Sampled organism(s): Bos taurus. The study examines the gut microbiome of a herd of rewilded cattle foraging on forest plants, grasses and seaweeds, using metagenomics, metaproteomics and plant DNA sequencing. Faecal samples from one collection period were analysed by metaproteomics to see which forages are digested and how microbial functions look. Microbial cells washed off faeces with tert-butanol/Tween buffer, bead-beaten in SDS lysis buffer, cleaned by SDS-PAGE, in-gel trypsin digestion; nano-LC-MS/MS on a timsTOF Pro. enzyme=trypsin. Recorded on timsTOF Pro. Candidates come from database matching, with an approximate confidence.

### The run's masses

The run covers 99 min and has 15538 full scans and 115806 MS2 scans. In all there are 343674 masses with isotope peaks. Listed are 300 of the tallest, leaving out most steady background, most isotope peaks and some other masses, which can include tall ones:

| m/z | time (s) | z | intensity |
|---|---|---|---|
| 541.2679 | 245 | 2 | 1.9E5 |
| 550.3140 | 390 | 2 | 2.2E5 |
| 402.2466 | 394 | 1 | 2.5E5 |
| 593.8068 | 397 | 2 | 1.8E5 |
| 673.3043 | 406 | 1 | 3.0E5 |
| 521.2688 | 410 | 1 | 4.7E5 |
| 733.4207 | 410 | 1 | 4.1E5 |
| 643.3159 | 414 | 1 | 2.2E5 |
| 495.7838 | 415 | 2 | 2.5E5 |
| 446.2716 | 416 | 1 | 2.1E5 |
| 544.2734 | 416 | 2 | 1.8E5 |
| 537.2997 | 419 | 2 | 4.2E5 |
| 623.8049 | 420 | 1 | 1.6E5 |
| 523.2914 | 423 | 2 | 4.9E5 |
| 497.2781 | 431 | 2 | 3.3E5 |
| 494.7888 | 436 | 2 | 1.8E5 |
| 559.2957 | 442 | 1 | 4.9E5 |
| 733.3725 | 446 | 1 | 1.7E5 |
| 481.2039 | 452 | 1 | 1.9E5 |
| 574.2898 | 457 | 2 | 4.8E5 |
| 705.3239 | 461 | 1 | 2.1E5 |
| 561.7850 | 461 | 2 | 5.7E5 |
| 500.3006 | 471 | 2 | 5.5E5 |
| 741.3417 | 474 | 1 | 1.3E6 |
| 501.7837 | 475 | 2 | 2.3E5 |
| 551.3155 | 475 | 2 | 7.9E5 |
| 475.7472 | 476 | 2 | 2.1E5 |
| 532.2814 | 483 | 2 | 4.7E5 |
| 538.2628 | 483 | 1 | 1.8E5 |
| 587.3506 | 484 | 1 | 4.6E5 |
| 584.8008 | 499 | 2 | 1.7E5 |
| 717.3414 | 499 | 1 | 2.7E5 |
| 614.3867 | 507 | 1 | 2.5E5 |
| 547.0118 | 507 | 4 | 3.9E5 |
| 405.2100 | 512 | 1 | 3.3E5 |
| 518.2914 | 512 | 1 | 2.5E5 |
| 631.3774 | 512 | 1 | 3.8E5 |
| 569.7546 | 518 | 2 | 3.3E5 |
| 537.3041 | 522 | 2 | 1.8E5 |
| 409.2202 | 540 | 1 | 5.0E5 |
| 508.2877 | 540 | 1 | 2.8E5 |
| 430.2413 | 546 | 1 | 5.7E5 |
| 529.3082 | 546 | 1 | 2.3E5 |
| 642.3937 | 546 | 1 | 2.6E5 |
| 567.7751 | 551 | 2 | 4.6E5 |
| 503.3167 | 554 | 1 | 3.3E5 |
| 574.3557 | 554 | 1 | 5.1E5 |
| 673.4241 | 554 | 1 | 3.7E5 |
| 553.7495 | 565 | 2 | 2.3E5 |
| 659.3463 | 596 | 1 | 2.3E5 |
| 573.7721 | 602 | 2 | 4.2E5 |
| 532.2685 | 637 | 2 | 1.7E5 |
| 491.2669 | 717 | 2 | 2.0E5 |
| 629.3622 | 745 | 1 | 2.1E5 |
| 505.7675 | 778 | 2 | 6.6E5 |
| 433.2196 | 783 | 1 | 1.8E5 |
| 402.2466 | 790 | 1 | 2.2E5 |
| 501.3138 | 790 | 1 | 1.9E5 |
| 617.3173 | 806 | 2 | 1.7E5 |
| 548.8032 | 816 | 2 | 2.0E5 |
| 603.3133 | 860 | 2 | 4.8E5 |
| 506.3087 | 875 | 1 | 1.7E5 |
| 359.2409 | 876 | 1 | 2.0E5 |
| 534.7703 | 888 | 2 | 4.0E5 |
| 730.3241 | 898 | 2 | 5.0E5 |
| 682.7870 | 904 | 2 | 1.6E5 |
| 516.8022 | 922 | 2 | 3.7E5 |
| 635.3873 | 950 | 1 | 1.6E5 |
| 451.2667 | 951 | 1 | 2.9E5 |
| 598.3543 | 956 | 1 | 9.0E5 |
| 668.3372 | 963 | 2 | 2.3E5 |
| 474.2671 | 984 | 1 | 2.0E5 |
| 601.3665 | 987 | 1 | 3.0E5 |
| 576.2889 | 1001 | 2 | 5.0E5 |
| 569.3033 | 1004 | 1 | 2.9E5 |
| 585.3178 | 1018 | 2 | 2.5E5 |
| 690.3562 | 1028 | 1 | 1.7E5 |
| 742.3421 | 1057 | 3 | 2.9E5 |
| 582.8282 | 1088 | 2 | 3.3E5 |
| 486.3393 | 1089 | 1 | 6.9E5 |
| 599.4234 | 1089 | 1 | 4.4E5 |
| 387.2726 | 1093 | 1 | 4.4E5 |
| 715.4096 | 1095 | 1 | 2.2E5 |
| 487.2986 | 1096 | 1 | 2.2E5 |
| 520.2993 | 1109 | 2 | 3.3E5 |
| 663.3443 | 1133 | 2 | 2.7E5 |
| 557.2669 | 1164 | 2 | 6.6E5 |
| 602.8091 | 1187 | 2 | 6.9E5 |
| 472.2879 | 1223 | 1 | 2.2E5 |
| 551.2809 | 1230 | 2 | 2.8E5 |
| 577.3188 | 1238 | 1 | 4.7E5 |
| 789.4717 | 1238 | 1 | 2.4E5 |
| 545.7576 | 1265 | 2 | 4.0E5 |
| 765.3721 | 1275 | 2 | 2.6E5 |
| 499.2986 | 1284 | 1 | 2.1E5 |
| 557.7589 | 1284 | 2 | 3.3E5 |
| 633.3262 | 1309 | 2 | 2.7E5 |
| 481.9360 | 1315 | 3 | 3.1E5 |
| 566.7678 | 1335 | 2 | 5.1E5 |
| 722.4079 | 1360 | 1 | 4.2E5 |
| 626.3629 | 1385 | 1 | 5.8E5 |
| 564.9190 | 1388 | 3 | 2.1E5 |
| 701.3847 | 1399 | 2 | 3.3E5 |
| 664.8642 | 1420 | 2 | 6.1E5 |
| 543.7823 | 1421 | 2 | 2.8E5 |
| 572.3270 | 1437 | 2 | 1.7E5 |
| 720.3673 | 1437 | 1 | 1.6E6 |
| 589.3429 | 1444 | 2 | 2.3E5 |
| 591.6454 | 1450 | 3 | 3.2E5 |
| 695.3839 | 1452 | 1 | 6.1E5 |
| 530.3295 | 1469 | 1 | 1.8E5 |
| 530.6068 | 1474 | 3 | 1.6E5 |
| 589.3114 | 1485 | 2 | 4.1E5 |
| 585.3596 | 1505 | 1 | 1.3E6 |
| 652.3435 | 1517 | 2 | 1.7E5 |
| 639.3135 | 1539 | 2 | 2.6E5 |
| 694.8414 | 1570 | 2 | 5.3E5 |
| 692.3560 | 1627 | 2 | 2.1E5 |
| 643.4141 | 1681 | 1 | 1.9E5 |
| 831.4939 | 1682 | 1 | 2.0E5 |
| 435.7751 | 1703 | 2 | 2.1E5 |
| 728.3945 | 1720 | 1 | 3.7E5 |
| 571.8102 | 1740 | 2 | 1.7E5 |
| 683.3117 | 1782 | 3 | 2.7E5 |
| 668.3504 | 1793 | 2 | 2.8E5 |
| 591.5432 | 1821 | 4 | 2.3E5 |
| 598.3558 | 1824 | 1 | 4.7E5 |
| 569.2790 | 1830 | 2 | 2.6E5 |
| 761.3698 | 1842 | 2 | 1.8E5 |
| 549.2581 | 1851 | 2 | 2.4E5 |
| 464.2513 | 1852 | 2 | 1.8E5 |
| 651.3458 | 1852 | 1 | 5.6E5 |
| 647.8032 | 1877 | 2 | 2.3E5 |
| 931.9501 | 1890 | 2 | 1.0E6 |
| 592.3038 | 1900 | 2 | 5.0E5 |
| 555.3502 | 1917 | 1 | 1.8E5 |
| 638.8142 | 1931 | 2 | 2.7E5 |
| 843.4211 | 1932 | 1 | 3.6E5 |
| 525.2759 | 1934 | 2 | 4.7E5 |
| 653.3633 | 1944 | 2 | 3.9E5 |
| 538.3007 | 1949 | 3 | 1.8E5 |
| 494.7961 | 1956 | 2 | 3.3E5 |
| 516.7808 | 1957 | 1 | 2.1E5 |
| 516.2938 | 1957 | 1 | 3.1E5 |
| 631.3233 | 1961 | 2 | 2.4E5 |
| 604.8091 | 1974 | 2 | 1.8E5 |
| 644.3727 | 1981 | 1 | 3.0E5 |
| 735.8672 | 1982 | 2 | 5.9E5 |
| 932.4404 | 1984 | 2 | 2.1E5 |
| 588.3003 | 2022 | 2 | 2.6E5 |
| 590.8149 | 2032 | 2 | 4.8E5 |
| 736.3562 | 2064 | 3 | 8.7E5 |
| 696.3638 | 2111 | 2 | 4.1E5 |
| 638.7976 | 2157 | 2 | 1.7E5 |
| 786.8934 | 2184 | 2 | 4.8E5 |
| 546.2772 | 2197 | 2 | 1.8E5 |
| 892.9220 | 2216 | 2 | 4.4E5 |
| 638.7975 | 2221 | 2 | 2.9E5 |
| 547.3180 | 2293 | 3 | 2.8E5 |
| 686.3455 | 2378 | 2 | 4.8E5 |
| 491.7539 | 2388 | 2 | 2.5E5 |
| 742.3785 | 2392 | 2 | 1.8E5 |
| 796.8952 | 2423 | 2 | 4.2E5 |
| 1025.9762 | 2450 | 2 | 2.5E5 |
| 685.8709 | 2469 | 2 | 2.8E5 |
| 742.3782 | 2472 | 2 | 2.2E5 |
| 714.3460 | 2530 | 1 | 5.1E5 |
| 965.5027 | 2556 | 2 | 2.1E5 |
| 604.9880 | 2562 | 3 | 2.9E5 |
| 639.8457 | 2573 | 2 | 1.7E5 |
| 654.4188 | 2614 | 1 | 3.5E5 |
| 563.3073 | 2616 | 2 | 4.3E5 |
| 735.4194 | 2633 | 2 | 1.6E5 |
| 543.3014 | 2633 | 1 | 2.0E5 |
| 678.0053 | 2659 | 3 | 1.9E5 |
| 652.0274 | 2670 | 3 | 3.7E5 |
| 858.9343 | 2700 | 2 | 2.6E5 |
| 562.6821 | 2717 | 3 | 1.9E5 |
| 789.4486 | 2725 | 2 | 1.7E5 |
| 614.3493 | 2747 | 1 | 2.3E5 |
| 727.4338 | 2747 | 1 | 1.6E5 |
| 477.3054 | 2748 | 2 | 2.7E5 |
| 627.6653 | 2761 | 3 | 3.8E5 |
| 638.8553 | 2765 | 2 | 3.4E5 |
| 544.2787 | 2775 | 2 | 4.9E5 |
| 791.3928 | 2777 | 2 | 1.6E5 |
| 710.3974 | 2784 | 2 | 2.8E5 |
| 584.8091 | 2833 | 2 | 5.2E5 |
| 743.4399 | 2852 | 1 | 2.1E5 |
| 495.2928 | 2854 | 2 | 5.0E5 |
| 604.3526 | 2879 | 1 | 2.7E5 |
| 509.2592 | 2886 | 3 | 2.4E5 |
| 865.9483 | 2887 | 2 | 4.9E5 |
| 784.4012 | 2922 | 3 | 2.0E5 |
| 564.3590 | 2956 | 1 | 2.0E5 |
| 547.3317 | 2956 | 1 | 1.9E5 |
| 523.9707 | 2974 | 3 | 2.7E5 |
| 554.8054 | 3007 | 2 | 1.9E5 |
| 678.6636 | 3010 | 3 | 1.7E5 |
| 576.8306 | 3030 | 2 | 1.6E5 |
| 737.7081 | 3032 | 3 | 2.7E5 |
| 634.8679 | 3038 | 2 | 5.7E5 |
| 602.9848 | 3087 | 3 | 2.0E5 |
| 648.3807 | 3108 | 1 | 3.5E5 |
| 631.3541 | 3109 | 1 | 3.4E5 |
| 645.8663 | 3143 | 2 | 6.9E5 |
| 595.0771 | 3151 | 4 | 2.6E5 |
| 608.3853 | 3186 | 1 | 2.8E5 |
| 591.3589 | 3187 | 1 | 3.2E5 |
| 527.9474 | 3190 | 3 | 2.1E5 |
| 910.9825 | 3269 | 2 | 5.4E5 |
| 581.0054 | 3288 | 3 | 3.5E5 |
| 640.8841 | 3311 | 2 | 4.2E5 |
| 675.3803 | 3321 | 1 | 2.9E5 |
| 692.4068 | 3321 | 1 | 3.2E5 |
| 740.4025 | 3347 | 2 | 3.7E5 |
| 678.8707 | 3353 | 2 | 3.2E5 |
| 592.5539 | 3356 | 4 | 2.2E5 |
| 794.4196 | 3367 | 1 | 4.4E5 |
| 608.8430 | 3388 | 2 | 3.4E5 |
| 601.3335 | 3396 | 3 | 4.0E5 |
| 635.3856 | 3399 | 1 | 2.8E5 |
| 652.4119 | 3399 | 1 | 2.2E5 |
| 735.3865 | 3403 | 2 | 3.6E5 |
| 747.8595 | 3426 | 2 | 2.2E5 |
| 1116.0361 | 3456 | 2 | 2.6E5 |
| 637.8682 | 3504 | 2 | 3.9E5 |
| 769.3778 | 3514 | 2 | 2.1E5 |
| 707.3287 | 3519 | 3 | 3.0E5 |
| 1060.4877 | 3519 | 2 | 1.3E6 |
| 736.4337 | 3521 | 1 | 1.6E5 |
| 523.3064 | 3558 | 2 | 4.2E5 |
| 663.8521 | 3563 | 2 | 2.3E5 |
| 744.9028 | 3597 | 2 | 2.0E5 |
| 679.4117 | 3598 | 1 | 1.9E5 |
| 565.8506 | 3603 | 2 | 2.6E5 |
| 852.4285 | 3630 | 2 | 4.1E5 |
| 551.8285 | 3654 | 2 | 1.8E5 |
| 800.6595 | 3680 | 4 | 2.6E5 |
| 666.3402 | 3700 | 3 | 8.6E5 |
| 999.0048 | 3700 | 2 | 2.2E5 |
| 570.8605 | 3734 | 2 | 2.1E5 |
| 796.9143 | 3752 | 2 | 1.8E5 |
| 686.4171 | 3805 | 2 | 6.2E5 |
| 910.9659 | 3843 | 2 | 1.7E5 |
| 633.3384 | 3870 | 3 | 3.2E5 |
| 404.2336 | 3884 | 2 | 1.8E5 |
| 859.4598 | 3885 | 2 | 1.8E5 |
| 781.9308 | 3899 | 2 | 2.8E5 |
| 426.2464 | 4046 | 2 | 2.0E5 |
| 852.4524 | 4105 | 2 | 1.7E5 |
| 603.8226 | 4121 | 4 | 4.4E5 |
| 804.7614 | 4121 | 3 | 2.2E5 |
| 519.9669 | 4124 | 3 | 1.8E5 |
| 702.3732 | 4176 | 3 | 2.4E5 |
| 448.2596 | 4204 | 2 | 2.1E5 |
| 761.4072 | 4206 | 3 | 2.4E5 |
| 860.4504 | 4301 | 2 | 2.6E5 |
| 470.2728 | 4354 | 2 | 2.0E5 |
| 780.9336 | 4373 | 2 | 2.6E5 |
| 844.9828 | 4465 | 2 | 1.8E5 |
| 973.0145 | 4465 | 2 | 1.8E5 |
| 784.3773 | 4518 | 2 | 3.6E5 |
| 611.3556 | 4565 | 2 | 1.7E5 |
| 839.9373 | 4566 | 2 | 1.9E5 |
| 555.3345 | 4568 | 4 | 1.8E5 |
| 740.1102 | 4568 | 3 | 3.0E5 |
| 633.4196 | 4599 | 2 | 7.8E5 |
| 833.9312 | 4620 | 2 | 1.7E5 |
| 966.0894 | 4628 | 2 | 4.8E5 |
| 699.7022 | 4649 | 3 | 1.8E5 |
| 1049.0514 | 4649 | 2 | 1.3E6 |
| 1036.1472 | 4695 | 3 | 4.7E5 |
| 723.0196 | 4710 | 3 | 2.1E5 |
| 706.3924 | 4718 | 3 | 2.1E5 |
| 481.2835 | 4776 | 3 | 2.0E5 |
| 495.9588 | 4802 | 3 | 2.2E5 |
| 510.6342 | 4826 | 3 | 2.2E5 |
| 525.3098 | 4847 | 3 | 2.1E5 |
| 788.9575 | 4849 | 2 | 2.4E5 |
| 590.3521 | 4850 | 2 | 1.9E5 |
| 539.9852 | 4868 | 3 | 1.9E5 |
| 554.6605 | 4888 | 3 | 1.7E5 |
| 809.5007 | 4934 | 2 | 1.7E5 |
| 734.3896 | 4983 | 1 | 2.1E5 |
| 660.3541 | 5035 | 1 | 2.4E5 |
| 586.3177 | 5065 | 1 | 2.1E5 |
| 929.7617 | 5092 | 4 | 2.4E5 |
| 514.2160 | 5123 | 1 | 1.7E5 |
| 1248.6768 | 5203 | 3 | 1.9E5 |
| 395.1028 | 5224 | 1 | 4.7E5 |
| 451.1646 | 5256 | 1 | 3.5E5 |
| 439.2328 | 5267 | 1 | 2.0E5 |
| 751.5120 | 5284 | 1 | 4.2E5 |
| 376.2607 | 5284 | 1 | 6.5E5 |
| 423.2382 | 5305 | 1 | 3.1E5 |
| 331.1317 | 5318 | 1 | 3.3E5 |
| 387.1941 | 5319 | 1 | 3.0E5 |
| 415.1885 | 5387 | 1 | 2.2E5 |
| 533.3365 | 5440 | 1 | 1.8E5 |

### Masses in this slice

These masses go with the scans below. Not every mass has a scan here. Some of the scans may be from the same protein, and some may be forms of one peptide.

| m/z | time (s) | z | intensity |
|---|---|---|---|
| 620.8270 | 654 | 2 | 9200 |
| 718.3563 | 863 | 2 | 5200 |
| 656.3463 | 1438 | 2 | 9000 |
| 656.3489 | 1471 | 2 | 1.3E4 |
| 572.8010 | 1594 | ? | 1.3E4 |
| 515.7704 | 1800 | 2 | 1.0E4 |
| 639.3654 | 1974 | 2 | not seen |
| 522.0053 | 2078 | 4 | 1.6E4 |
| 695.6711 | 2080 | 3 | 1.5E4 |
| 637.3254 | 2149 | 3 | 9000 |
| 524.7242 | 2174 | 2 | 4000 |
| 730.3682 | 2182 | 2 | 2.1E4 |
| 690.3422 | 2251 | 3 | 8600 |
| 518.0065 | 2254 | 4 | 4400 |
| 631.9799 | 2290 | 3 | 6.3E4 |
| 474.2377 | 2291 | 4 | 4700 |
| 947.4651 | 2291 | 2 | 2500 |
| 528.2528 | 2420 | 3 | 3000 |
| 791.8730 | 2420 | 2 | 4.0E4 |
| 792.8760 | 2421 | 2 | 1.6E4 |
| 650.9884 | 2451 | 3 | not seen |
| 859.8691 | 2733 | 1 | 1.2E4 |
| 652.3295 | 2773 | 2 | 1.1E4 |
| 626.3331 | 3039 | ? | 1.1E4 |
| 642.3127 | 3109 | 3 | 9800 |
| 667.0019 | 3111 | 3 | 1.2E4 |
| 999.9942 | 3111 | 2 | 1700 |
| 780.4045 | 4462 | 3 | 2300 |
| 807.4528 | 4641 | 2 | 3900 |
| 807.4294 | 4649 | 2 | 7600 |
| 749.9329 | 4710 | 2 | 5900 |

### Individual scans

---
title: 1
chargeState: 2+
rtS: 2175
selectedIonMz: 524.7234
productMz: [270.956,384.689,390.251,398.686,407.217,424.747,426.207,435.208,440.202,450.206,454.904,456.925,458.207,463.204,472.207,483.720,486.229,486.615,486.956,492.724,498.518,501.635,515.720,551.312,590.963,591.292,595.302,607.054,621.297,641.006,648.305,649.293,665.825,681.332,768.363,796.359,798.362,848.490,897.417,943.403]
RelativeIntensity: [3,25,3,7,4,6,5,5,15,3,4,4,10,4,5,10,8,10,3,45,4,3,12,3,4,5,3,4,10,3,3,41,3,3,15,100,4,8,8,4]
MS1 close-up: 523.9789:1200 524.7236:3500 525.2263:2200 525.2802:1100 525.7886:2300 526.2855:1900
Top candidate: DVRDYFM(ox)S
Certainty: fairly high
Also possible: n/a
From: Hemopexin (HPX, Q3SZV7)
Peak identities:
b4: 486.229
b5: 649.293
b6: 796.359
b6++: 398.686
b7: 943.403
b7++: 472.207
y7-H2O++: 458.207
b7-H2O++: 463.204
a5: 621.297
a6: 768.363
precursor-CH4SO++: 492.724
precursor-H2O++: 515.720

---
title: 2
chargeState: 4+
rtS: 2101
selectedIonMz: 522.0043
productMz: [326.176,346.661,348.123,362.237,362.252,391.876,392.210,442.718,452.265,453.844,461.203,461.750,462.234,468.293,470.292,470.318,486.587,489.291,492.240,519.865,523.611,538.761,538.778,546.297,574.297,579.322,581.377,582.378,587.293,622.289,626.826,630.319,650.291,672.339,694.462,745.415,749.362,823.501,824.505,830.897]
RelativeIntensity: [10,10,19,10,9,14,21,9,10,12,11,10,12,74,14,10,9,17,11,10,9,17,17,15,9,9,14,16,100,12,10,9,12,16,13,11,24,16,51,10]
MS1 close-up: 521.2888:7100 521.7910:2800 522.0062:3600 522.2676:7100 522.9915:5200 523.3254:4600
Top candidate: GDKFW(ox)VYPPEKGEEYPK
Certainty: very low
Also possible: n/a
From: Hemopexin (HPX, Q3SZV7), if the peptide is right
Peak identities:
y9++: 538.761
y10++: 587.293
b5: 650.291
b6: 749.362
b14-H2O++: 830.897

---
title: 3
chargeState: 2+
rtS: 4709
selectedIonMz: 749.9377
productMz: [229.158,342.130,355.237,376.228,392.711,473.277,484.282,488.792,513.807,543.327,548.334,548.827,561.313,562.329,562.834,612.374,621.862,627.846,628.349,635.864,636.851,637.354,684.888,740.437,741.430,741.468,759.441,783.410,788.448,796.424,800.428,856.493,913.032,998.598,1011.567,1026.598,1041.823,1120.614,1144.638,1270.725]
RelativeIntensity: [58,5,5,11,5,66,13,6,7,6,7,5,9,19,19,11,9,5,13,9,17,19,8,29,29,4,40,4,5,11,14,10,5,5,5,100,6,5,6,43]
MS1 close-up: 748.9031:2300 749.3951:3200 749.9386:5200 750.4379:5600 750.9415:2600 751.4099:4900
Top candidate: LLQEKFPGIPFPL
Certainty: high
Also possible: n/a
From: Hemopexin (HPX, Q3SZV7)
Peak identities:
y2: 229.158
y3: 376.228
y4: 473.277
y7: 740.437
y10: 1144.638
y11++: 636.851
b3: 355.237
b4: 484.282
b5: 612.374
b6: 759.441
b7: 856.493
b9: 1026.598
b9++: 513.807
b10++: 562.329
b11: 1270.725
b11++: 635.864
y11-H2O++: 627.846
y11-NH3++: 628.349
y12-NH3++: 684.888
precursor-NH3++: 741.430
b10++ iso1: 562.834
y11++ iso1: 637.354

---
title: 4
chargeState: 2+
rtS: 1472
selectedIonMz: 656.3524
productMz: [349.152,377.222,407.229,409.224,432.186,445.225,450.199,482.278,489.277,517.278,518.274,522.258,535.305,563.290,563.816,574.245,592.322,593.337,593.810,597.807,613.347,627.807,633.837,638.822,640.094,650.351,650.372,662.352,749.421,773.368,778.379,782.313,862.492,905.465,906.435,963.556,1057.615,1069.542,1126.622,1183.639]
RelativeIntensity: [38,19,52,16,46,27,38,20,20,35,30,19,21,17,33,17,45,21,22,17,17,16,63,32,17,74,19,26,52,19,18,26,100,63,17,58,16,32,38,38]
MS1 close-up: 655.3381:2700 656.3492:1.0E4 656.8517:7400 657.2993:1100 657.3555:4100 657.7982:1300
Top candidate: (cam)-AGYTLVKDYPK
Certainty: fairly high
Also possible: n/a
From: Hemopexin (HPX, Q3SZV7)
Peak identities:
y3: 407.229
y4: 522.258
y5: 650.351
y6: 749.421
y7: 862.492
y8: 963.556
y8++: 482.278
y9: 1126.622
y9++: 563.816
y10: 1183.639
y10++: 592.322
b3: 349.152
b4: 450.199
b5: 563.290
b6: 662.352
b8: 905.465
b4-H2O: 432.186

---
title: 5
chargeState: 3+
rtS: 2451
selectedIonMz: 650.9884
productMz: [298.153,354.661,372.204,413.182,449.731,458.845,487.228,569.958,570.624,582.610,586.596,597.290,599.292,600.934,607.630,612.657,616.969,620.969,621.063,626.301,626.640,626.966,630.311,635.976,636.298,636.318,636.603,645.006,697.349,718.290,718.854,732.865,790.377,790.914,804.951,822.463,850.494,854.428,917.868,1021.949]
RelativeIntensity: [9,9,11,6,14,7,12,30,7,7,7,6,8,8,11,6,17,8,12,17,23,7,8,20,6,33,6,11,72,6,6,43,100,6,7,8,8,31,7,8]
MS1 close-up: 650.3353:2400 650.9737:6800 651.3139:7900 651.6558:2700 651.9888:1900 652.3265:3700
Top candidate: (cam)-WKDAPSPVDAAFRYDR
Certainty: very low
Also possible: n/a
From: Hemopexin (HPX, Q3SZV7), if the peptide is right
Peak identities:
y7++: 449.731
y12++: 697.349
y13++: 732.865
y14++: 790.377
y15++: 854.428
y15+++: 569.958
b2: 372.204
b3: 487.228

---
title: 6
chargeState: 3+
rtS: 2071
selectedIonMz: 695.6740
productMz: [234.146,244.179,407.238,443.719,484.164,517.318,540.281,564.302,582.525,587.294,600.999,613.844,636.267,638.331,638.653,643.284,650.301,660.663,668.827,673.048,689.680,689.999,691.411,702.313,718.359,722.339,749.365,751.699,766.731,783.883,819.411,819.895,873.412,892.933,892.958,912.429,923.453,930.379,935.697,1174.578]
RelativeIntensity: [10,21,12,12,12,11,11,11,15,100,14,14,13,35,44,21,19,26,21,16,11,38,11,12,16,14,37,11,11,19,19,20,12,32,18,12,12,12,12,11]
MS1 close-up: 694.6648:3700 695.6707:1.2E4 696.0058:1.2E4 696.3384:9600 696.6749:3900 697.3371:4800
Top candidate: GDKFW(ox)VYPPEKGEEYPK
Certainty: low
Also possible: n/a
From: Hemopexin (HPX, Q3SZV7), if the peptide is right
Peak identities:
y6: 722.339
y10++: 587.294
y11++: 668.827
y12++: 718.359
y14++: 892.933
b5: 650.301
b6: 749.365
b7: 912.429
precursor-NH3+++: 689.999

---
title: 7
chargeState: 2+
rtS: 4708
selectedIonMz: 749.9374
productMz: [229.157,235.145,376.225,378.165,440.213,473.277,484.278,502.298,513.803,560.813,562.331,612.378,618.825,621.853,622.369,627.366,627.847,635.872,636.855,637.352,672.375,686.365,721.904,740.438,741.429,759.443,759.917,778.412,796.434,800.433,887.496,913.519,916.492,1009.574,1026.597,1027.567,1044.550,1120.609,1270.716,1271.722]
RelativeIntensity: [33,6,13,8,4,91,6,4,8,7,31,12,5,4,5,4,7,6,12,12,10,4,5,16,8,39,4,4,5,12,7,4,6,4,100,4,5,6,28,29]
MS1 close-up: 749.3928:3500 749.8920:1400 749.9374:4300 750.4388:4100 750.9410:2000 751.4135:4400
The same precursor as scan 3 and at about the same time. Recurring here: scan 3's b10++, b11, b11++, y2, y3, y4, y7 and y11++.
Top candidate: LLQEKFPGIPFPL
Certainty: high
Also possible: n/a
From: Hemopexin (HPX, Q3SZV7)
Peak identities:
y2: 229.157
y3: 376.225
y4: 473.277
y7: 740.438
y8: 887.496
y11++: 636.855
b4: 484.278
b5: 612.378
b6: 759.443
b8: 913.519
b9: 1026.597
b9++: 513.803
b10++: 562.331
b11: 1270.716
b11++: 635.872
y11-H2O++: 627.847
b9-NH3: 1009.574
precursor-NH3++: 741.429
y11++ iso1: 637.352
b11 iso1: 1271.722

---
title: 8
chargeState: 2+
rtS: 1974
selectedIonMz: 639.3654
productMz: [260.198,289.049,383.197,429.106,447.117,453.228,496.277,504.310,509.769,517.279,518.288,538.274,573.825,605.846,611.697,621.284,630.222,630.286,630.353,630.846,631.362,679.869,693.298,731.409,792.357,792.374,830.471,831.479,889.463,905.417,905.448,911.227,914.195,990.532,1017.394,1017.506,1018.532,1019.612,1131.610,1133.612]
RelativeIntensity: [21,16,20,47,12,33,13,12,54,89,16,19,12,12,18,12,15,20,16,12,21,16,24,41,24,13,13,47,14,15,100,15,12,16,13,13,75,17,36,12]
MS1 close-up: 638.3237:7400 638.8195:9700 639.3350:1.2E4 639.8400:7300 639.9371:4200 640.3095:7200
Top candidate: (cam)-YDRNSVLLIK
Certainty: very low
Also possible: YD(cam)RNSVLLIK - very low
From: Hemopexin (HPX, Q3SZV7), if the peptide is right
Peak identities (top candidate):
y2: 260.198
b5: 693.298
b6: 792.357
b7: 905.448
b7++: 453.228
b8: 1018.532
b8++: 509.769
b9: 1131.610
a8: 990.532
precursor-H2O++: 630.353
precursor-NH3++: 630.846

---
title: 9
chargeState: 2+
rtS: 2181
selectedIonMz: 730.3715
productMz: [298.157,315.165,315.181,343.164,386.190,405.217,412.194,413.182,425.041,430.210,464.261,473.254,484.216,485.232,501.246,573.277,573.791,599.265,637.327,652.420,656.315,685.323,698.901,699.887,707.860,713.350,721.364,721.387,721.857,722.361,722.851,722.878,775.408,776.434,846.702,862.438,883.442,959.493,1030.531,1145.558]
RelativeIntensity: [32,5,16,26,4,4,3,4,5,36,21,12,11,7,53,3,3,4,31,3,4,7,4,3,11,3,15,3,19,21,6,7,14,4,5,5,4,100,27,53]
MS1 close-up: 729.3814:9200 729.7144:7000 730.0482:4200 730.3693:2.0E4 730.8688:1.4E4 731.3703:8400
Top candidate: WKDAPSPVDAAFR
Certainty: high
Also possible: n/a
From: Hemopexin (HPX, Q3SZV7)
Peak identities:
y4: 464.261
y7: 775.408
y8: 862.438
y9: 959.493
y10: 1030.531
y11: 1145.558
y11++: 573.277
y12++: 637.327
b2: 315.181
b3: 430.210
b4: 501.246
b6: 685.323
b6++: 343.164
b2-NH3: 298.157
b3-H2O: 412.194
b3-NH3: 413.182
b4-NH3: 484.216
a4: 473.254
precursor-H2O++: 721.364
precursor-NH3++: 721.857
internal KDA: 315.165
precursor-NH3++ iso1: 722.361

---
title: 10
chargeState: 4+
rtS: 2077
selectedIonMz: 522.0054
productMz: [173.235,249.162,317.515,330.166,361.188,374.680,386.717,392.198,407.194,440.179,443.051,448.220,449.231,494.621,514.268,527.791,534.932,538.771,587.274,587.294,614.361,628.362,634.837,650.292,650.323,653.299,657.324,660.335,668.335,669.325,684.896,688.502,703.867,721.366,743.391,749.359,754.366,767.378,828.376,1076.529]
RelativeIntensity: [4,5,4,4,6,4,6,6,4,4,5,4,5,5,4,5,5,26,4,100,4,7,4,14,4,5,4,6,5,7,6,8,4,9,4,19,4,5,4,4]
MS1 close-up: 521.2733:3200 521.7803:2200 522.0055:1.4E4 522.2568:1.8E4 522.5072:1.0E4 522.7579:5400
Top candidate: GDKFW(ox)VYPPEKGEEYPK
Certainty: low
Also possible: n/a
From: Hemopexin (HPX, Q3SZV7), if the peptide is right
Peak identities:
y9: 1076.529
y9++: 538.771
y10++: 587.294
b4: 448.220
b5: 650.292
b6: 749.359
a6: 721.366

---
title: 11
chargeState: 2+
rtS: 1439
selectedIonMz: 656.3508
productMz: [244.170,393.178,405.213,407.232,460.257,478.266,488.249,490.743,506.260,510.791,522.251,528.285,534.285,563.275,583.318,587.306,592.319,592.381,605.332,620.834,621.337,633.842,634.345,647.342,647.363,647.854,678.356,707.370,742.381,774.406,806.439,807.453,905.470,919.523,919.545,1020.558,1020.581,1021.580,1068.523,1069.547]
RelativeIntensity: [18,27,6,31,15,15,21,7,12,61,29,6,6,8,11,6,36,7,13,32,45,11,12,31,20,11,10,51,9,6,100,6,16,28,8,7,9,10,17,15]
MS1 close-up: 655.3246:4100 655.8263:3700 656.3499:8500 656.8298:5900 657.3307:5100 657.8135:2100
The same precursor as scan 4. A modification may sit on another residue here, which would move the fragments between the two sites. Shared peaks include that scan's b8, y3 and y4.
Top candidate: AGYTLVK(cam)DYPK
Certainty: medium
Also possible: n/a
From: Hemopexin (HPX, Q3SZV7), if the peptide is right
Peak identities:
y2: 244.170
y3: 407.232
y4: 522.251
y5: 707.370
y6: 806.439
y7: 919.523
y7++: 460.257
y8: 1020.581
y8++: 510.791
y9++: 592.319
y10++: 620.834
b4: 393.178
b5: 506.260
b6: 605.332
b8: 905.470
b9: 1068.523
y9-H2O++: 583.318
b5-H2O: 488.249
a5: 478.266
precursor-H2O++: 647.342
y10++ iso1: 621.337
y8 iso1: 1021.580

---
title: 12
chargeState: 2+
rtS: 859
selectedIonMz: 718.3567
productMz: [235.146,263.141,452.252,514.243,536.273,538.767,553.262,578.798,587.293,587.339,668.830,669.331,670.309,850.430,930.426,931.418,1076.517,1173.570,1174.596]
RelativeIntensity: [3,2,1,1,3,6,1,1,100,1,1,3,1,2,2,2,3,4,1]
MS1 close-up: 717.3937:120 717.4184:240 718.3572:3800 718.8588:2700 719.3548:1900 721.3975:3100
Top candidate: VYPPEKGEEYPK
Certainty: fairly high
Also possible: n/a
From: Hemopexin (HPX, Q3SZV7)
Peak identities:
y4: 536.273
y7: 850.430
y9: 1076.517
y9++: 538.767
y10: 1173.570
y10++: 587.293
y11++: 668.830
b2: 263.141
a2: 235.146
internal PPEK: 452.252
internal PEKGEE: 670.309

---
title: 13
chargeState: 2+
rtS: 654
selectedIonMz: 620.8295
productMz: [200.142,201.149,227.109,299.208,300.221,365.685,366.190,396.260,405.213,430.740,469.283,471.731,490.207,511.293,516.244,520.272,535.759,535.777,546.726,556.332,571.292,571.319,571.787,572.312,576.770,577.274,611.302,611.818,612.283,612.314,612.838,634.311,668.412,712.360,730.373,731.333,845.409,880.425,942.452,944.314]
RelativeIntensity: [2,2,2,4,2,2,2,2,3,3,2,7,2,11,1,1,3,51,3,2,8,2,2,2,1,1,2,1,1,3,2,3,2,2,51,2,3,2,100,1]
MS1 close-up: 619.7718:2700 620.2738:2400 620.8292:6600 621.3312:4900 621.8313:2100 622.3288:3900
Top candidate: VAKPDPEVTER
Certainty: high
Also possible: n/a
From: Hemopexin (HPX, Q3SZV7)
Peak identities:
y3: 405.213
y6: 730.373
y6++: 365.685
y7: 845.409
y8: 942.452
y8++: 471.731
y9++: 535.777
y10++: 571.292
b3: 299.208
b4: 396.260
b5: 511.293
y6-H2O: 712.360
precursor-H2O++: 611.818
precursor-NH3++: 612.314

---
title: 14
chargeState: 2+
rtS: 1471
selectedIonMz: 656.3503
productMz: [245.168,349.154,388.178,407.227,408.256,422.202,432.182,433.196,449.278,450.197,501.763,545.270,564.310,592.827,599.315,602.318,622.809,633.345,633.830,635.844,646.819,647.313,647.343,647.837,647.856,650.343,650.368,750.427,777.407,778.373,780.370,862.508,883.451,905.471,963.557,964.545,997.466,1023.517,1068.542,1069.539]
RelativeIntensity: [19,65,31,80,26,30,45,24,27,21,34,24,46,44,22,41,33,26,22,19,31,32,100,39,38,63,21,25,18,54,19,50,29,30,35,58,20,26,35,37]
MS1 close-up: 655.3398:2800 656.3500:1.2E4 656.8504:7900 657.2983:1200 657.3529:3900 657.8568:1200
Top candidate: (cam)-AGYTLVKDYPK
Certainty: low
Also possible: n/a
From: Hemopexin (HPX, Q3SZV7), if the peptide is right
Peak identities:
y3: 407.227
y5: 650.343
y7: 862.508
y8: 963.557
b3: 349.154
b4: 450.197
b8: 905.471
b9: 1068.542
b4-H2O: 432.182
b5-H2O: 545.270
a4: 422.202
precursor-H2O++: 647.343
precursor-NH3++: 647.837
b9 iso1: 1069.539

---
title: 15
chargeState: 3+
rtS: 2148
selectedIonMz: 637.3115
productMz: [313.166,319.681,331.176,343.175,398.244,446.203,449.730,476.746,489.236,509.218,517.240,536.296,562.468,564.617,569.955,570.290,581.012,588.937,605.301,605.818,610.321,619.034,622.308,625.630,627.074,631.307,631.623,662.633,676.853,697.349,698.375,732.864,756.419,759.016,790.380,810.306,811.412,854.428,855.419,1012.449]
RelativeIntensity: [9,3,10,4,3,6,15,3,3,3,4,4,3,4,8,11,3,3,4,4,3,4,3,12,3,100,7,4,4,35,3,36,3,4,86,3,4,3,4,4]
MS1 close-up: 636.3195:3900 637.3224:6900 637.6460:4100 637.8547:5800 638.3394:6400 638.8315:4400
Top candidate: W(ox)KDAPSPVDAAFRYDR
Certainty: low
Also possible: n/a
From: Hemopexin (HPX, Q3SZV7), if the peptide is right
Peak identities:
y7++: 449.730
y10++: 605.301
y12++: 697.349
y13++: 732.864
y14++: 790.380
y15++: 854.428
y15+++: 569.955
b2: 331.176
b3: 446.203
b4: 517.240
b2-H2O: 313.166
precursor-H2O+++: 631.307
y15+++ iso1: 570.290

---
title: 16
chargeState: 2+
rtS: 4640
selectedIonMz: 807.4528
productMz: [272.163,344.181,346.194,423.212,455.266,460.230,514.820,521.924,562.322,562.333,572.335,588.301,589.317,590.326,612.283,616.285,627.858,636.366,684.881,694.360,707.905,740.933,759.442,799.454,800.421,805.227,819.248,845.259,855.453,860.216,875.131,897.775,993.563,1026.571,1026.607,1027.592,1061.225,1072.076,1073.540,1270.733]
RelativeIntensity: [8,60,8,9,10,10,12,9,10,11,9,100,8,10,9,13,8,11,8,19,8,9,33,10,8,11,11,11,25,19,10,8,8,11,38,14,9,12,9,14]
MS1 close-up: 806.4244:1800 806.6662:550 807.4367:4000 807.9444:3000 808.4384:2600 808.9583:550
Against scan 3, the neutral mass is about 115.03 Da heavier. Shared peaks include scan 3's b6, b9, b10++ and b11. Shifted by that mass, divided by the ion's charge: that scan's y2 to 344.181 (y3 here), y4 to 588.301 (y5 here), y7 to 855.453 (y8 here), y11++ to 694.360 (y12++ here).
Top candidate: LLQEKFPGIPFPLD
Certainty: medium
Also possible: n/a
From: Hemopexin (HPX, Q3SZV7), if the peptide is right
Peak identities:
y3: 344.181
y5: 588.301
y8: 855.453
y12++: 694.360
b6: 759.442
b9: 1026.607
b10++: 562.333
b11: 1270.733
b13++: 740.933
internal IPFP: 455.266

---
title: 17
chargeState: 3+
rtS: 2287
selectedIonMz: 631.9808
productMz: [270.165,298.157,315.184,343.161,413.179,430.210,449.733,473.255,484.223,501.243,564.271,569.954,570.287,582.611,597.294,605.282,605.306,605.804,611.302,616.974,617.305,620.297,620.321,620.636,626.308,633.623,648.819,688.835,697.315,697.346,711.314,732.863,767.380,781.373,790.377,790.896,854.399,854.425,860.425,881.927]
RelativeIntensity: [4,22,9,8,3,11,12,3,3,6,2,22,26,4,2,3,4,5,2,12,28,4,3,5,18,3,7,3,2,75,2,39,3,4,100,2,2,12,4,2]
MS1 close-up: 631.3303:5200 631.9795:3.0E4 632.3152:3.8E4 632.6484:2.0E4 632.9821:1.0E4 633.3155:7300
Relative to scan 9, the neutral mass is about 434.19 Da heavier. Shared peaks include scan 9's b2, b3 and b4. Moved by the same mass, divided by the ion's charge: that scan's y11++ to 790.377 (y14++ here), y12++ to 854.425 (y15++ here).
Top candidate: WKDAPSPVDAAFRYDR
Certainty: high
Also possible: n/a
From: Hemopexin (HPX, Q3SZV7)
Peak identities:
y7++: 449.733
y10++: 605.306
y11++: 648.819
y12++: 697.346
y13++: 732.863
y14++: 790.377
y15++: 854.425
y15+++: 569.954
b2: 315.184
b3: 430.210
b4: 501.243
y12-NH3++: 688.835
y14-H2O++: 781.373
b2-NH3: 298.157
b3-NH3: 413.179
b4-NH3: 484.223
precursor-NH3+++: 626.308
y15+++ iso1: 570.287
y10++ iso1: 605.804

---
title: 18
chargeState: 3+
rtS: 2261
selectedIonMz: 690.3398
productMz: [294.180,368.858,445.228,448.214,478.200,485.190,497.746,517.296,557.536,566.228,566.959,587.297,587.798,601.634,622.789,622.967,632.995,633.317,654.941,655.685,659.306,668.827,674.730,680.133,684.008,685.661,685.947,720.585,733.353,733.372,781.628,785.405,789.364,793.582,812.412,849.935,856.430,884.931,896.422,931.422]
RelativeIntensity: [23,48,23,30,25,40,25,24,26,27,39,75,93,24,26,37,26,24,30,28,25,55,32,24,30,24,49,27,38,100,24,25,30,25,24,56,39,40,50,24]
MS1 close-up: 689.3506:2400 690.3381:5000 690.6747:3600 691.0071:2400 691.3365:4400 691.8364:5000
Against scan 12, this peptide measures about 633.30 Da heavier. Shared peaks include that scan's y10++ and y11++. Moved by the same mass: that scan's b2 to 896.422 (b7 here).
Top candidate: GDKFWVYPPEKGEEYPK
Certainty: fairly high
Also possible: n/a
From: Hemopexin (HPX, Q3SZV7)
Peak identities:
y10++: 587.297
y11++: 668.827
y14++: 884.931
b4: 448.214
b6: 733.372
b7: 896.422
y10++ iso1: 587.798

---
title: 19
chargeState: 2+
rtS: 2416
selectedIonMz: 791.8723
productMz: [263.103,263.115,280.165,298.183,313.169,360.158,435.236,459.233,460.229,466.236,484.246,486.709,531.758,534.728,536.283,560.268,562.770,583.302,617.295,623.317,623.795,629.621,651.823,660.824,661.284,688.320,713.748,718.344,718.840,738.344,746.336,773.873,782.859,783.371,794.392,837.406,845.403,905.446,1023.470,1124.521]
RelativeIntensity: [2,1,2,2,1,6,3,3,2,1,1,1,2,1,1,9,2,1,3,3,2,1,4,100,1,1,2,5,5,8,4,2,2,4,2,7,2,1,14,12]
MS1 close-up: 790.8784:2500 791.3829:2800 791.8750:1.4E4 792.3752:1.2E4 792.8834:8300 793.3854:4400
Top candidate: FDPVTGEVN(deam)STYPR
Certainty: high
Also possible: n/a
From: Hemopexin (HPX, Q3SZV7)
Peak identities:
y3: 435.236
y4: 536.283
y5: 623.317
y6: 738.344
y7: 837.406
y9: 1023.470
y10: 1124.521
y10++: 562.770
y12++: 660.824
y13++: 718.344
b2: 263.103
b3: 360.158
b4: 459.233
b5: 560.268
b6: 617.295
b7: 746.336
b8: 845.403
y12-H2O++: 651.823
precursor-H2O++: 782.859
precursor-NH3++: 783.371
y13++ iso1: 718.840

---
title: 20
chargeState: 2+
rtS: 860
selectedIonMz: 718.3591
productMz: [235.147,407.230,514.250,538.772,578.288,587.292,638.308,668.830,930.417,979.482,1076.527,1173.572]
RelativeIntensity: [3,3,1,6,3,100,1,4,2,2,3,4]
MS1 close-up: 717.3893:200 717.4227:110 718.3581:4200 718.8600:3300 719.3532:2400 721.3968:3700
The same precursor as scan 12 and at about the same time. Recurring here: that scan's y9, y9++, y10, y10++ and y11++.
Top candidate: VYPPEKGEEYPK
Certainty: fairly high
Also possible: n/a
From: Hemopexin (HPX, Q3SZV7)
Peak identities:
y3: 407.230
y8: 979.482
y9: 1076.527
y9++: 538.772
y10: 1173.572
y10++: 587.292
y11++: 668.830
y10-H2O++: 578.288
a2: 235.147

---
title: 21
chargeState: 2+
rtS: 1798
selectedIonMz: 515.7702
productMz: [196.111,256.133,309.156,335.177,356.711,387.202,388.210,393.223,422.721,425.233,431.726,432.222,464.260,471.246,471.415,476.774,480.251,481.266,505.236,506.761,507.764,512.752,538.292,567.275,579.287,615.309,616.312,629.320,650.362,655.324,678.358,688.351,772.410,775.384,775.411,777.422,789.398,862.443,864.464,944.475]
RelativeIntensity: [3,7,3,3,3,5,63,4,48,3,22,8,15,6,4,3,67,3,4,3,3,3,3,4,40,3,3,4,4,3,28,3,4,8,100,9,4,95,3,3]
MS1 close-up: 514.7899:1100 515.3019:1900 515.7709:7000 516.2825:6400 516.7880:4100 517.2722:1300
Relative to scan 9, the neutral mass is about 429.20 Da lighter. Shared peaks include scan 9's y4, y7 and y8.
Top candidate: APSPVDAAFR
Certainty: high
Also possible: n/a
From: Hemopexin (HPX, Q3SZV7)
Peak identities:
y3: 393.223
y4: 464.260
y5: 579.287
y6: 678.358
y7: 775.411
y7++: 388.210
y8: 862.443
y8++: 431.726
y9++: 480.251
b3: 256.133
b6: 567.275
y8-H2O++: 422.721
y9-H2O++: 471.246
b4-H2O: 335.177
precursor-H2O++: 506.761

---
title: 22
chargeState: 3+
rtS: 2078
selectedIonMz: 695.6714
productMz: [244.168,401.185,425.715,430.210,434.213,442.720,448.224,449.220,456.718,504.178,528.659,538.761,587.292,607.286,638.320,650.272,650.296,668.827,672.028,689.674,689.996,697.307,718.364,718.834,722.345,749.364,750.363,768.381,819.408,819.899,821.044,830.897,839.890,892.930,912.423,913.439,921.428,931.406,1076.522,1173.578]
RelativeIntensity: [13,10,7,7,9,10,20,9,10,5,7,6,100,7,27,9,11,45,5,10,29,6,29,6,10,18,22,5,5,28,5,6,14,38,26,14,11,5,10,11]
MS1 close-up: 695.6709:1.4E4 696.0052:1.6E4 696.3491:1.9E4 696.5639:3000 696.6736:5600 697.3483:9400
Compared with scan 18, the neutral mass is about 15.99 Da heavier. Shared peaks include scan 18's b4, y10++ and y11++. Shifted by that mass, divided by the ion's charge: that scan's b6 to 749.364, b7 to 912.423, y14++ to 892.930.
Top candidate: GDKFW(ox)VYPPEKGEEYPK
Certainty: fairly high
Also possible: n/a
From: Hemopexin (HPX, Q3SZV7)
Peak identities:
y2: 244.168
y6: 722.345
y7++: 425.715
y9: 1076.522
y9++: 538.761
y10: 1173.578
y10++: 587.292
y11++: 668.827
y12++: 718.364
y13++: 819.408
y14++: 892.930
y15+++: 638.320
b4: 448.224
b5: 650.296
b6: 749.364
b7: 912.423
b7++: 456.718
b14++: 839.890
b15++: 921.428
b4-H2O: 430.210
b14-H2O++: 830.897
precursor-H2O+++: 689.674
precursor-NH3+++: 689.996
internal FW(ox)V: 449.220

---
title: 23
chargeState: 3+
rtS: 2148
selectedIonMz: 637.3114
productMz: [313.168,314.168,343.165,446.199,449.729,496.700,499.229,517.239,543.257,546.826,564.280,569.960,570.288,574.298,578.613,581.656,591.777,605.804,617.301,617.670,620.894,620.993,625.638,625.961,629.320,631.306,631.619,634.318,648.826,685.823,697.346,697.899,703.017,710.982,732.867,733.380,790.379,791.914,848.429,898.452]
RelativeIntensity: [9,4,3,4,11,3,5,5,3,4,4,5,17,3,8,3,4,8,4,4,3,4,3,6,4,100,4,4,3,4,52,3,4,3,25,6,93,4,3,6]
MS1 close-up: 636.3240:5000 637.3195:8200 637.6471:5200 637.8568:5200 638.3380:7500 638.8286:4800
Top candidate: W(ox)KDAPSPVDAAFRYDR
Certainty: low
Also possible: n/a
From: Hemopexin (HPX, Q3SZV7), if the peptide is right
Peak identities:
y7: 898.452
y7++: 449.729
y11++: 648.826
y12++: 697.346
y13++: 732.867
y14++: 790.379
b3: 446.199
b4: 517.239
b2-H2O: 313.168
b4-H2O: 499.229
precursor-H2O+++: 631.306

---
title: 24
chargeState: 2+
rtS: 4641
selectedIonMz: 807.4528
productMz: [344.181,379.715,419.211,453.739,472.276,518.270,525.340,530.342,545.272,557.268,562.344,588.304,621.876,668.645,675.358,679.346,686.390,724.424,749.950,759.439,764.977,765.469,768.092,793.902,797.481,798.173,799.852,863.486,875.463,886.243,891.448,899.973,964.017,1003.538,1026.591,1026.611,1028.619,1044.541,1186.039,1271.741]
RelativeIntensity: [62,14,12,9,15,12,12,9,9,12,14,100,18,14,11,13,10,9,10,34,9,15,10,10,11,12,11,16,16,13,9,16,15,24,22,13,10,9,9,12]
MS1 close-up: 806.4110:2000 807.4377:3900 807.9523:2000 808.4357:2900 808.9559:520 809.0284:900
Top candidate: LLQEKFPGIPFPLD
Certainty: low
Also possible: n/a
From: Hemopexin (HPX, Q3SZV7), if the peptide is right
Peak identities:
y3: 344.181
y5: 588.304
b6: 759.439
b9: 1026.591

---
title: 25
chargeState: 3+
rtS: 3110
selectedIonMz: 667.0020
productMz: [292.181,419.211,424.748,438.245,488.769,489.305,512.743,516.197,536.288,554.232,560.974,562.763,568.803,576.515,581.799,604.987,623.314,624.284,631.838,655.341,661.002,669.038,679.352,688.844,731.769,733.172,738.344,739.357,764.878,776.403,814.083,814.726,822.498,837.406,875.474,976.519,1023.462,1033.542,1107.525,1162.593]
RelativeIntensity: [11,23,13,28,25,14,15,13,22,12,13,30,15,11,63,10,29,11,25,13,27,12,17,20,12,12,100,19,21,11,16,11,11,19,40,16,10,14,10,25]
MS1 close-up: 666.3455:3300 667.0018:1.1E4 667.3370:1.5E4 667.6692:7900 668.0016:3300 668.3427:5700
Compared with scan 19, this peptide measures about 416.25 Da heavier. The peaks in common include scan 19's y4, y5, y6, y7, y9 and y10++. Shifted by that mass: scan 19's b2 to 679.352 (b5 here), b3 to 776.403 (b6 here), b4 to 875.474 (b7 here), b5 to 976.519 (b8 here), b6 to 1033.542 (b9 here).
Top candidate: FLRFDPVTGEVN(deam)STYPR
Certainty: high
Also possible: n/a
From: Hemopexin (HPX, Q3SZV7)
Peak identities:
y4: 536.288
y5: 623.314
y6: 738.344
y7: 837.406
y7++: 419.211
y9: 1023.462
y10++: 562.763
b5: 679.352
b6: 776.403
b7: 875.474
b7++: 438.245
b8: 976.519
b8++: 488.769
b9: 1033.542
b10: 1162.593
b10++: 581.799
b12++: 688.844
precursor-H2O+++: 661.002

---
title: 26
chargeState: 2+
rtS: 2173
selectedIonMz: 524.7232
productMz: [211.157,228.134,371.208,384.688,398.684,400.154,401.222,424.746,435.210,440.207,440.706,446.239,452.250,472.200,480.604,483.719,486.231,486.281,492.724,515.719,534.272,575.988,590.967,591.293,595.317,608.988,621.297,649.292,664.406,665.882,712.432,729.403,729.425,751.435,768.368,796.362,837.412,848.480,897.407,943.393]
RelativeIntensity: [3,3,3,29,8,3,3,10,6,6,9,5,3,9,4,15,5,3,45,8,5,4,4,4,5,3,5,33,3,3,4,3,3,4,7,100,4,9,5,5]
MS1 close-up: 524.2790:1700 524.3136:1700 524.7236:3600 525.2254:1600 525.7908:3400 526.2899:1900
Same precursor as scan 1 and at about the same time. Shared peaks include scan 1's b4, b5, b6, b6++, b7 and b7++.
Top candidate: DVRDYFM(ox)S
Certainty: high
Also possible: n/a
From: Hemopexin (HPX, Q3SZV7)
Peak identities:
y3: 400.154
b3: 371.208
b4: 486.231
b5: 649.292
b6: 796.362
b6++: 398.684
b7: 943.393
b7++: 472.200
a5: 621.297
a6: 768.368
precursor-CH4SO++: 492.724
precursor-H2O++: 515.719

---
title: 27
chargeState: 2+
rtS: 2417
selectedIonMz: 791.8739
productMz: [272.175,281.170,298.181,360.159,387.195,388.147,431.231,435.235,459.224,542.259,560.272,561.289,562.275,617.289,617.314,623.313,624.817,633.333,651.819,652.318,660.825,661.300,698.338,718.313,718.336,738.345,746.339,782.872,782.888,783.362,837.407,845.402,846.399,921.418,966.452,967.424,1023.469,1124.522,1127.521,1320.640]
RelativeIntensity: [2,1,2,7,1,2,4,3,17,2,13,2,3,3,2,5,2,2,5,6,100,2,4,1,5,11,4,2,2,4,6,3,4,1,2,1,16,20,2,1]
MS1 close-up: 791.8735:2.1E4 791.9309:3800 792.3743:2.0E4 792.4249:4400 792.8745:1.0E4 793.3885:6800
The same precursor as scan 19 and at about the same time. Shared peaks include that scan's y3, y5, y6, y7, y9, y10, y12++ and y13++.
Top candidate: FDPVTGEVN(deam)STYPR
Certainty: high
Also possible: n/a
From: Hemopexin (HPX, Q3SZV7)
Peak identities:
y2: 272.175
y3: 435.235
y5: 623.313
y6: 738.345
y7: 837.407
y8: 966.452
y9: 1023.469
y10: 1124.522
y12: 1320.640
y12++: 660.825
y13++: 718.336
b3: 360.159
b4: 459.224
b5: 560.272
b6: 617.289
b7: 746.339
b8: 845.402
y12-H2O++: 651.819
y12-NH3++: 652.318
b5-H2O: 542.259
a4: 431.231
precursor-H2O++: 782.872
precursor-NH3++: 783.362

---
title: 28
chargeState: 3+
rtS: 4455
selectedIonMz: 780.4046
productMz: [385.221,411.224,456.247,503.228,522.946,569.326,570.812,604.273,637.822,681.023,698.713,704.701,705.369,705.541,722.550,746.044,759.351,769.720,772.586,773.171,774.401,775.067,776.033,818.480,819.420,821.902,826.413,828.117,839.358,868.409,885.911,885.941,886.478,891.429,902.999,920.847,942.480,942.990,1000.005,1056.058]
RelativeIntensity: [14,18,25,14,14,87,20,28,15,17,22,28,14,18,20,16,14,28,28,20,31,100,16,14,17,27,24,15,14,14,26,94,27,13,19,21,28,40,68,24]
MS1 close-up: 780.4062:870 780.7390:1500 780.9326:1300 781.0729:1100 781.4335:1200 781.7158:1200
Top candidate: LDLNLGAQATWTELPW(diox)LHTK
Certainty: very low
Also possible: LDLNLGAQATW(diox)TELPWLHTK - very low
From: Hemopexin (HPX, Q3SZV7), if the peptide is right
Peak identities (top candidate):
y3: 385.221
y13++: 821.902
y15++: 885.941
y16++: 942.480
y18++: 1056.058
b4: 456.247
b5: 569.326
precursor-H2O+++: 774.401
y16++ iso1: 942.990

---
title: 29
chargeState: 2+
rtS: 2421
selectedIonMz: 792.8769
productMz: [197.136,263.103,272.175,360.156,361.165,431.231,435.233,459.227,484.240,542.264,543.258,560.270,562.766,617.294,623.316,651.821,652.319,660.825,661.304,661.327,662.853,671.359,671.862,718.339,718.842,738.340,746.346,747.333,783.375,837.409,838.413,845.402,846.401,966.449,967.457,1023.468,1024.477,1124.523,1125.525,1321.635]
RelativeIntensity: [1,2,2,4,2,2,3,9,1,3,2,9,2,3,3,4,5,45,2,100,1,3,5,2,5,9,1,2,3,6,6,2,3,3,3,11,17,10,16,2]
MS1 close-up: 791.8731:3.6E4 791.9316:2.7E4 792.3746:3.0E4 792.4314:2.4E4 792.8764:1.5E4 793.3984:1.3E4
Top candidate: FDPVTGEVN(deam)STYPR via the M+2 peak
Certainty: fairly high
Also possible: n/a
From: Hemopexin (HPX, Q3SZV7)
Peak identities:
y2: 272.175
y3: 435.233
y5: 623.316
y6: 738.340
y7: 837.409
y8: 966.449
y9: 1023.468
y10: 1124.523
y10++: 562.766
y12++: 660.825
y13++: 718.339
b2: 263.103
b3: 360.156
b4: 459.227
b5: 560.270
b6: 617.294
b7: 746.346
b8: 845.402
y12-H2O++: 651.821
y12-NH3++: 652.319
b5-H2O: 542.264
a4: 431.231
precursor-NH3++: 783.375
internal PVTGE: 484.240
y12++ iso1: 661.327
y13++ iso1: 718.842
y7 iso1: 838.413
b8 iso1: 846.401
y8 iso1: 967.457
y9 iso1: 1024.477
y10 iso1: 1125.525

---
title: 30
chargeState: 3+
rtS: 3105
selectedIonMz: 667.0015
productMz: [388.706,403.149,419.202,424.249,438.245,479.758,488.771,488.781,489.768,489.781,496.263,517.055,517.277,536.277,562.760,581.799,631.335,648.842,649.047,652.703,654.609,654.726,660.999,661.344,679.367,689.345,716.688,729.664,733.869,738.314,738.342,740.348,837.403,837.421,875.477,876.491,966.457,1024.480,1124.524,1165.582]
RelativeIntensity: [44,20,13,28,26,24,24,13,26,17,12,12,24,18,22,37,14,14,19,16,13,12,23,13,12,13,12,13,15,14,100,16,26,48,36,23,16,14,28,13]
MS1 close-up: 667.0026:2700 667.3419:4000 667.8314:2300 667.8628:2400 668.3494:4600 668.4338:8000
Same precursor as scan 25 and at about the same time. The peaks in common include scan 25's b7++, b8++, b10++, y4, y6, y7, y7++ and y10++.
Top candidate: FLRFDPVTGEVN(deam)STYPR
Certainty: fairly high
Also possible: n/a
From: Hemopexin (HPX, Q3SZV7)
Peak identities:
y4: 536.277
y6: 738.342
y7: 837.403
y7++: 419.202
y8: 966.457
y10: 1124.524
y10++: 562.760
b5: 679.367
b6++: 388.706
b7: 875.477
b7++: 438.245
b8++: 488.771
b9++: 517.277
b10++: 581.799
b11++: 631.335
b5-H2O: 661.344
b8-H2O++: 479.758
precursor-H2O+++: 660.999

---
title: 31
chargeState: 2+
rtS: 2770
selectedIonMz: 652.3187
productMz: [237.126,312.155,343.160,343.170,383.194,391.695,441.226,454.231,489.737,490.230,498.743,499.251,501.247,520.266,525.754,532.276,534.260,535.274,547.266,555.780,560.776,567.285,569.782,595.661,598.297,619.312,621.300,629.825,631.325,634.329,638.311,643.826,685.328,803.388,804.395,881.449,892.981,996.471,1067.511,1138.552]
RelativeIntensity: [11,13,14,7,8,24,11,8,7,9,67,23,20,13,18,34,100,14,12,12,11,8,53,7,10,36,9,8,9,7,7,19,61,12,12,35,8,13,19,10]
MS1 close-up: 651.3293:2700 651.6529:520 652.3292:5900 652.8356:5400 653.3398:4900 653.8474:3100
Against scan 9, this peptide measures about 156.11 Da lighter. Recurring here: scan 9's b4, b6 and b6++. Shifted by that mass: that scan's y7 to 619.312 (y6 here), y9 to 803.388 (y8 here).
Top candidate: WKDAPSPVDAAF
Certainty: high
Also possible: n/a
From: Hemopexin (HPX, Q3SZV7)
Peak identities:
y2: 237.126
y6: 619.312
y8: 803.388
b4: 501.247
b5: 598.297
b6: 685.328
b6++: 343.170
b7++: 391.695
b8: 881.449
b8++: 441.226
b9: 996.471
b9++: 498.743
b10: 1067.511
b10++: 534.260
b11: 1138.552
b11++: 569.782
b9-H2O++: 489.737
b9-NH3++: 490.230
b10-NH3++: 525.754
b11-H2O++: 560.776
internal PVD: 312.155
internal PVDA: 383.194
internal PVDAA: 454.231
y8 iso1: 804.395

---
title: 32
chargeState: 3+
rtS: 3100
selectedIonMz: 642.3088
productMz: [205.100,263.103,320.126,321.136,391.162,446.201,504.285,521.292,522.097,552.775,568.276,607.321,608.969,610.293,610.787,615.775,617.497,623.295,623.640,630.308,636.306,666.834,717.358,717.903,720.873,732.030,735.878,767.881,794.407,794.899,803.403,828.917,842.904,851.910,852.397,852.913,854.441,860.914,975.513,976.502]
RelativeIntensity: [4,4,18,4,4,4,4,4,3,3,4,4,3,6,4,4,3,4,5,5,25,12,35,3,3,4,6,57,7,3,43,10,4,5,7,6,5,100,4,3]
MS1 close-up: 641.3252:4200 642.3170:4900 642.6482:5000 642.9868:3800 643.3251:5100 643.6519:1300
Top candidate: GFDATTLDEHGNM(ox)LFLK
Certainty: high
Also possible: n/a
From: Hemopexin (HPX, Q3SZV7)
Peak identities:
y8: 975.513
y9++: 552.775
y10++: 610.293
y11++: 666.834
y12++: 717.358
y13++: 767.881
y14++: 803.403
y15++: 860.914
b2: 205.100
b3: 320.126
b4: 391.162
y14-H2O++: 794.407
y14-NH3++: 794.899
y15-CH4SO++: 828.917
y15-H2O++: 851.910
y15-NH3++: 852.397
precursor-H2O+++: 636.306
internal FD: 263.103

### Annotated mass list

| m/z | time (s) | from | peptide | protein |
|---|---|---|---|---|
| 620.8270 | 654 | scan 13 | VAKPDPEVTER | HPX |
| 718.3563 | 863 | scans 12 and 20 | VYPPEKGEEYPK | HPX |
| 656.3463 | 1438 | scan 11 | AGYTLVK(cam)DYPK (uncertain) | HPX, if the peptide is right |
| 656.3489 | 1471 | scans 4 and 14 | (cam)-AGYTLVKDYPK | HPX |
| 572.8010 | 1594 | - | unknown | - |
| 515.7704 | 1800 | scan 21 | APSPVDAAFR | HPX |
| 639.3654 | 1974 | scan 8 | (cam)-YDRNSVLLIK (only a guess) | HPX, if the peptide is right |
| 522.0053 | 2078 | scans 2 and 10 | GDKFW(ox)VYPPEKGEEYPK (only a guess) | HPX, if the peptide is right |
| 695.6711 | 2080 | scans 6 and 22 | GDKFW(ox)VYPPEKGEEYPK | HPX |
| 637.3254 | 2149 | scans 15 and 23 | W(ox)KDAPSPVDAAFRYDR (only a guess) | HPX, if the peptide is right |
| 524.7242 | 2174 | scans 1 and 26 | DVRDYFM(ox)S | HPX |
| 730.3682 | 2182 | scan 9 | WKDAPSPVDAAFR | HPX |
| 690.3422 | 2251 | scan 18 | GDKFWVYPPEKGEEYPK | HPX |
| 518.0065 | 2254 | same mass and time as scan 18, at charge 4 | GDKFWVYPPEKGEEYPK | HPX |
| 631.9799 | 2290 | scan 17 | WKDAPSPVDAAFRYDR | HPX |
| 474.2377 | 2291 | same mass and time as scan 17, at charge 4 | WKDAPSPVDAAFRYDR | HPX |
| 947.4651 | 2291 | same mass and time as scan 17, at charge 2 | WKDAPSPVDAAFRYDR | HPX |
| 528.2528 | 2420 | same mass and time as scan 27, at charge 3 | FDPVTGEVN(deam)STYPR | HPX |
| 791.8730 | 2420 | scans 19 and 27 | FDPVTGEVN(deam)STYPR | HPX |
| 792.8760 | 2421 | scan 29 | FDPVTGEVN(deam)STYPR via the M+2 peak | HPX |
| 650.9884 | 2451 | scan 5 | (cam)-WKDAPSPVDAAFRYDR (only a guess) | HPX, if the peptide is right |
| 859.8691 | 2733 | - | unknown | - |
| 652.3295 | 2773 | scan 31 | WKDAPSPVDAAF | HPX |
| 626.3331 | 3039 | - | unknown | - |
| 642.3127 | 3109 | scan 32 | GFDATTLDEHGNM(ox)LFLK | HPX |
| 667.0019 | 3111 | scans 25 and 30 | FLRFDPVTGEVN(deam)STYPR | HPX |
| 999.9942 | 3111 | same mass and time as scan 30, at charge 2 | FLRFDPVTGEVN(deam)STYPR | HPX |
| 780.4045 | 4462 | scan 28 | LDLNLGAQATWTELPW(diox)LHTK (only a guess) | HPX, if the peptide is right |
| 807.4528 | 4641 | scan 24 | LLQEKFPGIPFPLD (only a guess) | HPX, if the peptide is right |
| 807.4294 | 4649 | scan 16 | LLQEKFPGIPFPLD (uncertain) | HPX, if the peptide is right |
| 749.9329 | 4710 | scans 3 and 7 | LLQEKFPGIPFPL | HPX |

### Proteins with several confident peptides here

- Scans 1, 3, 4, 7, 9, 12, 13, 17, 18, 19, 20, 21, 22, 25, 26, 27, 29, 30, 31 and 32: 13 peptides of Hemopexin (HPX, Q3SZV7). These scans cover residues 41-51, 57-73, 92-107, 115-144, 207-231 and 326-336 of its 459 residues. Scans 2, 5, 6, 8, 10, 11, 14, 15, 16, 23, 24 and 28 may belong here too.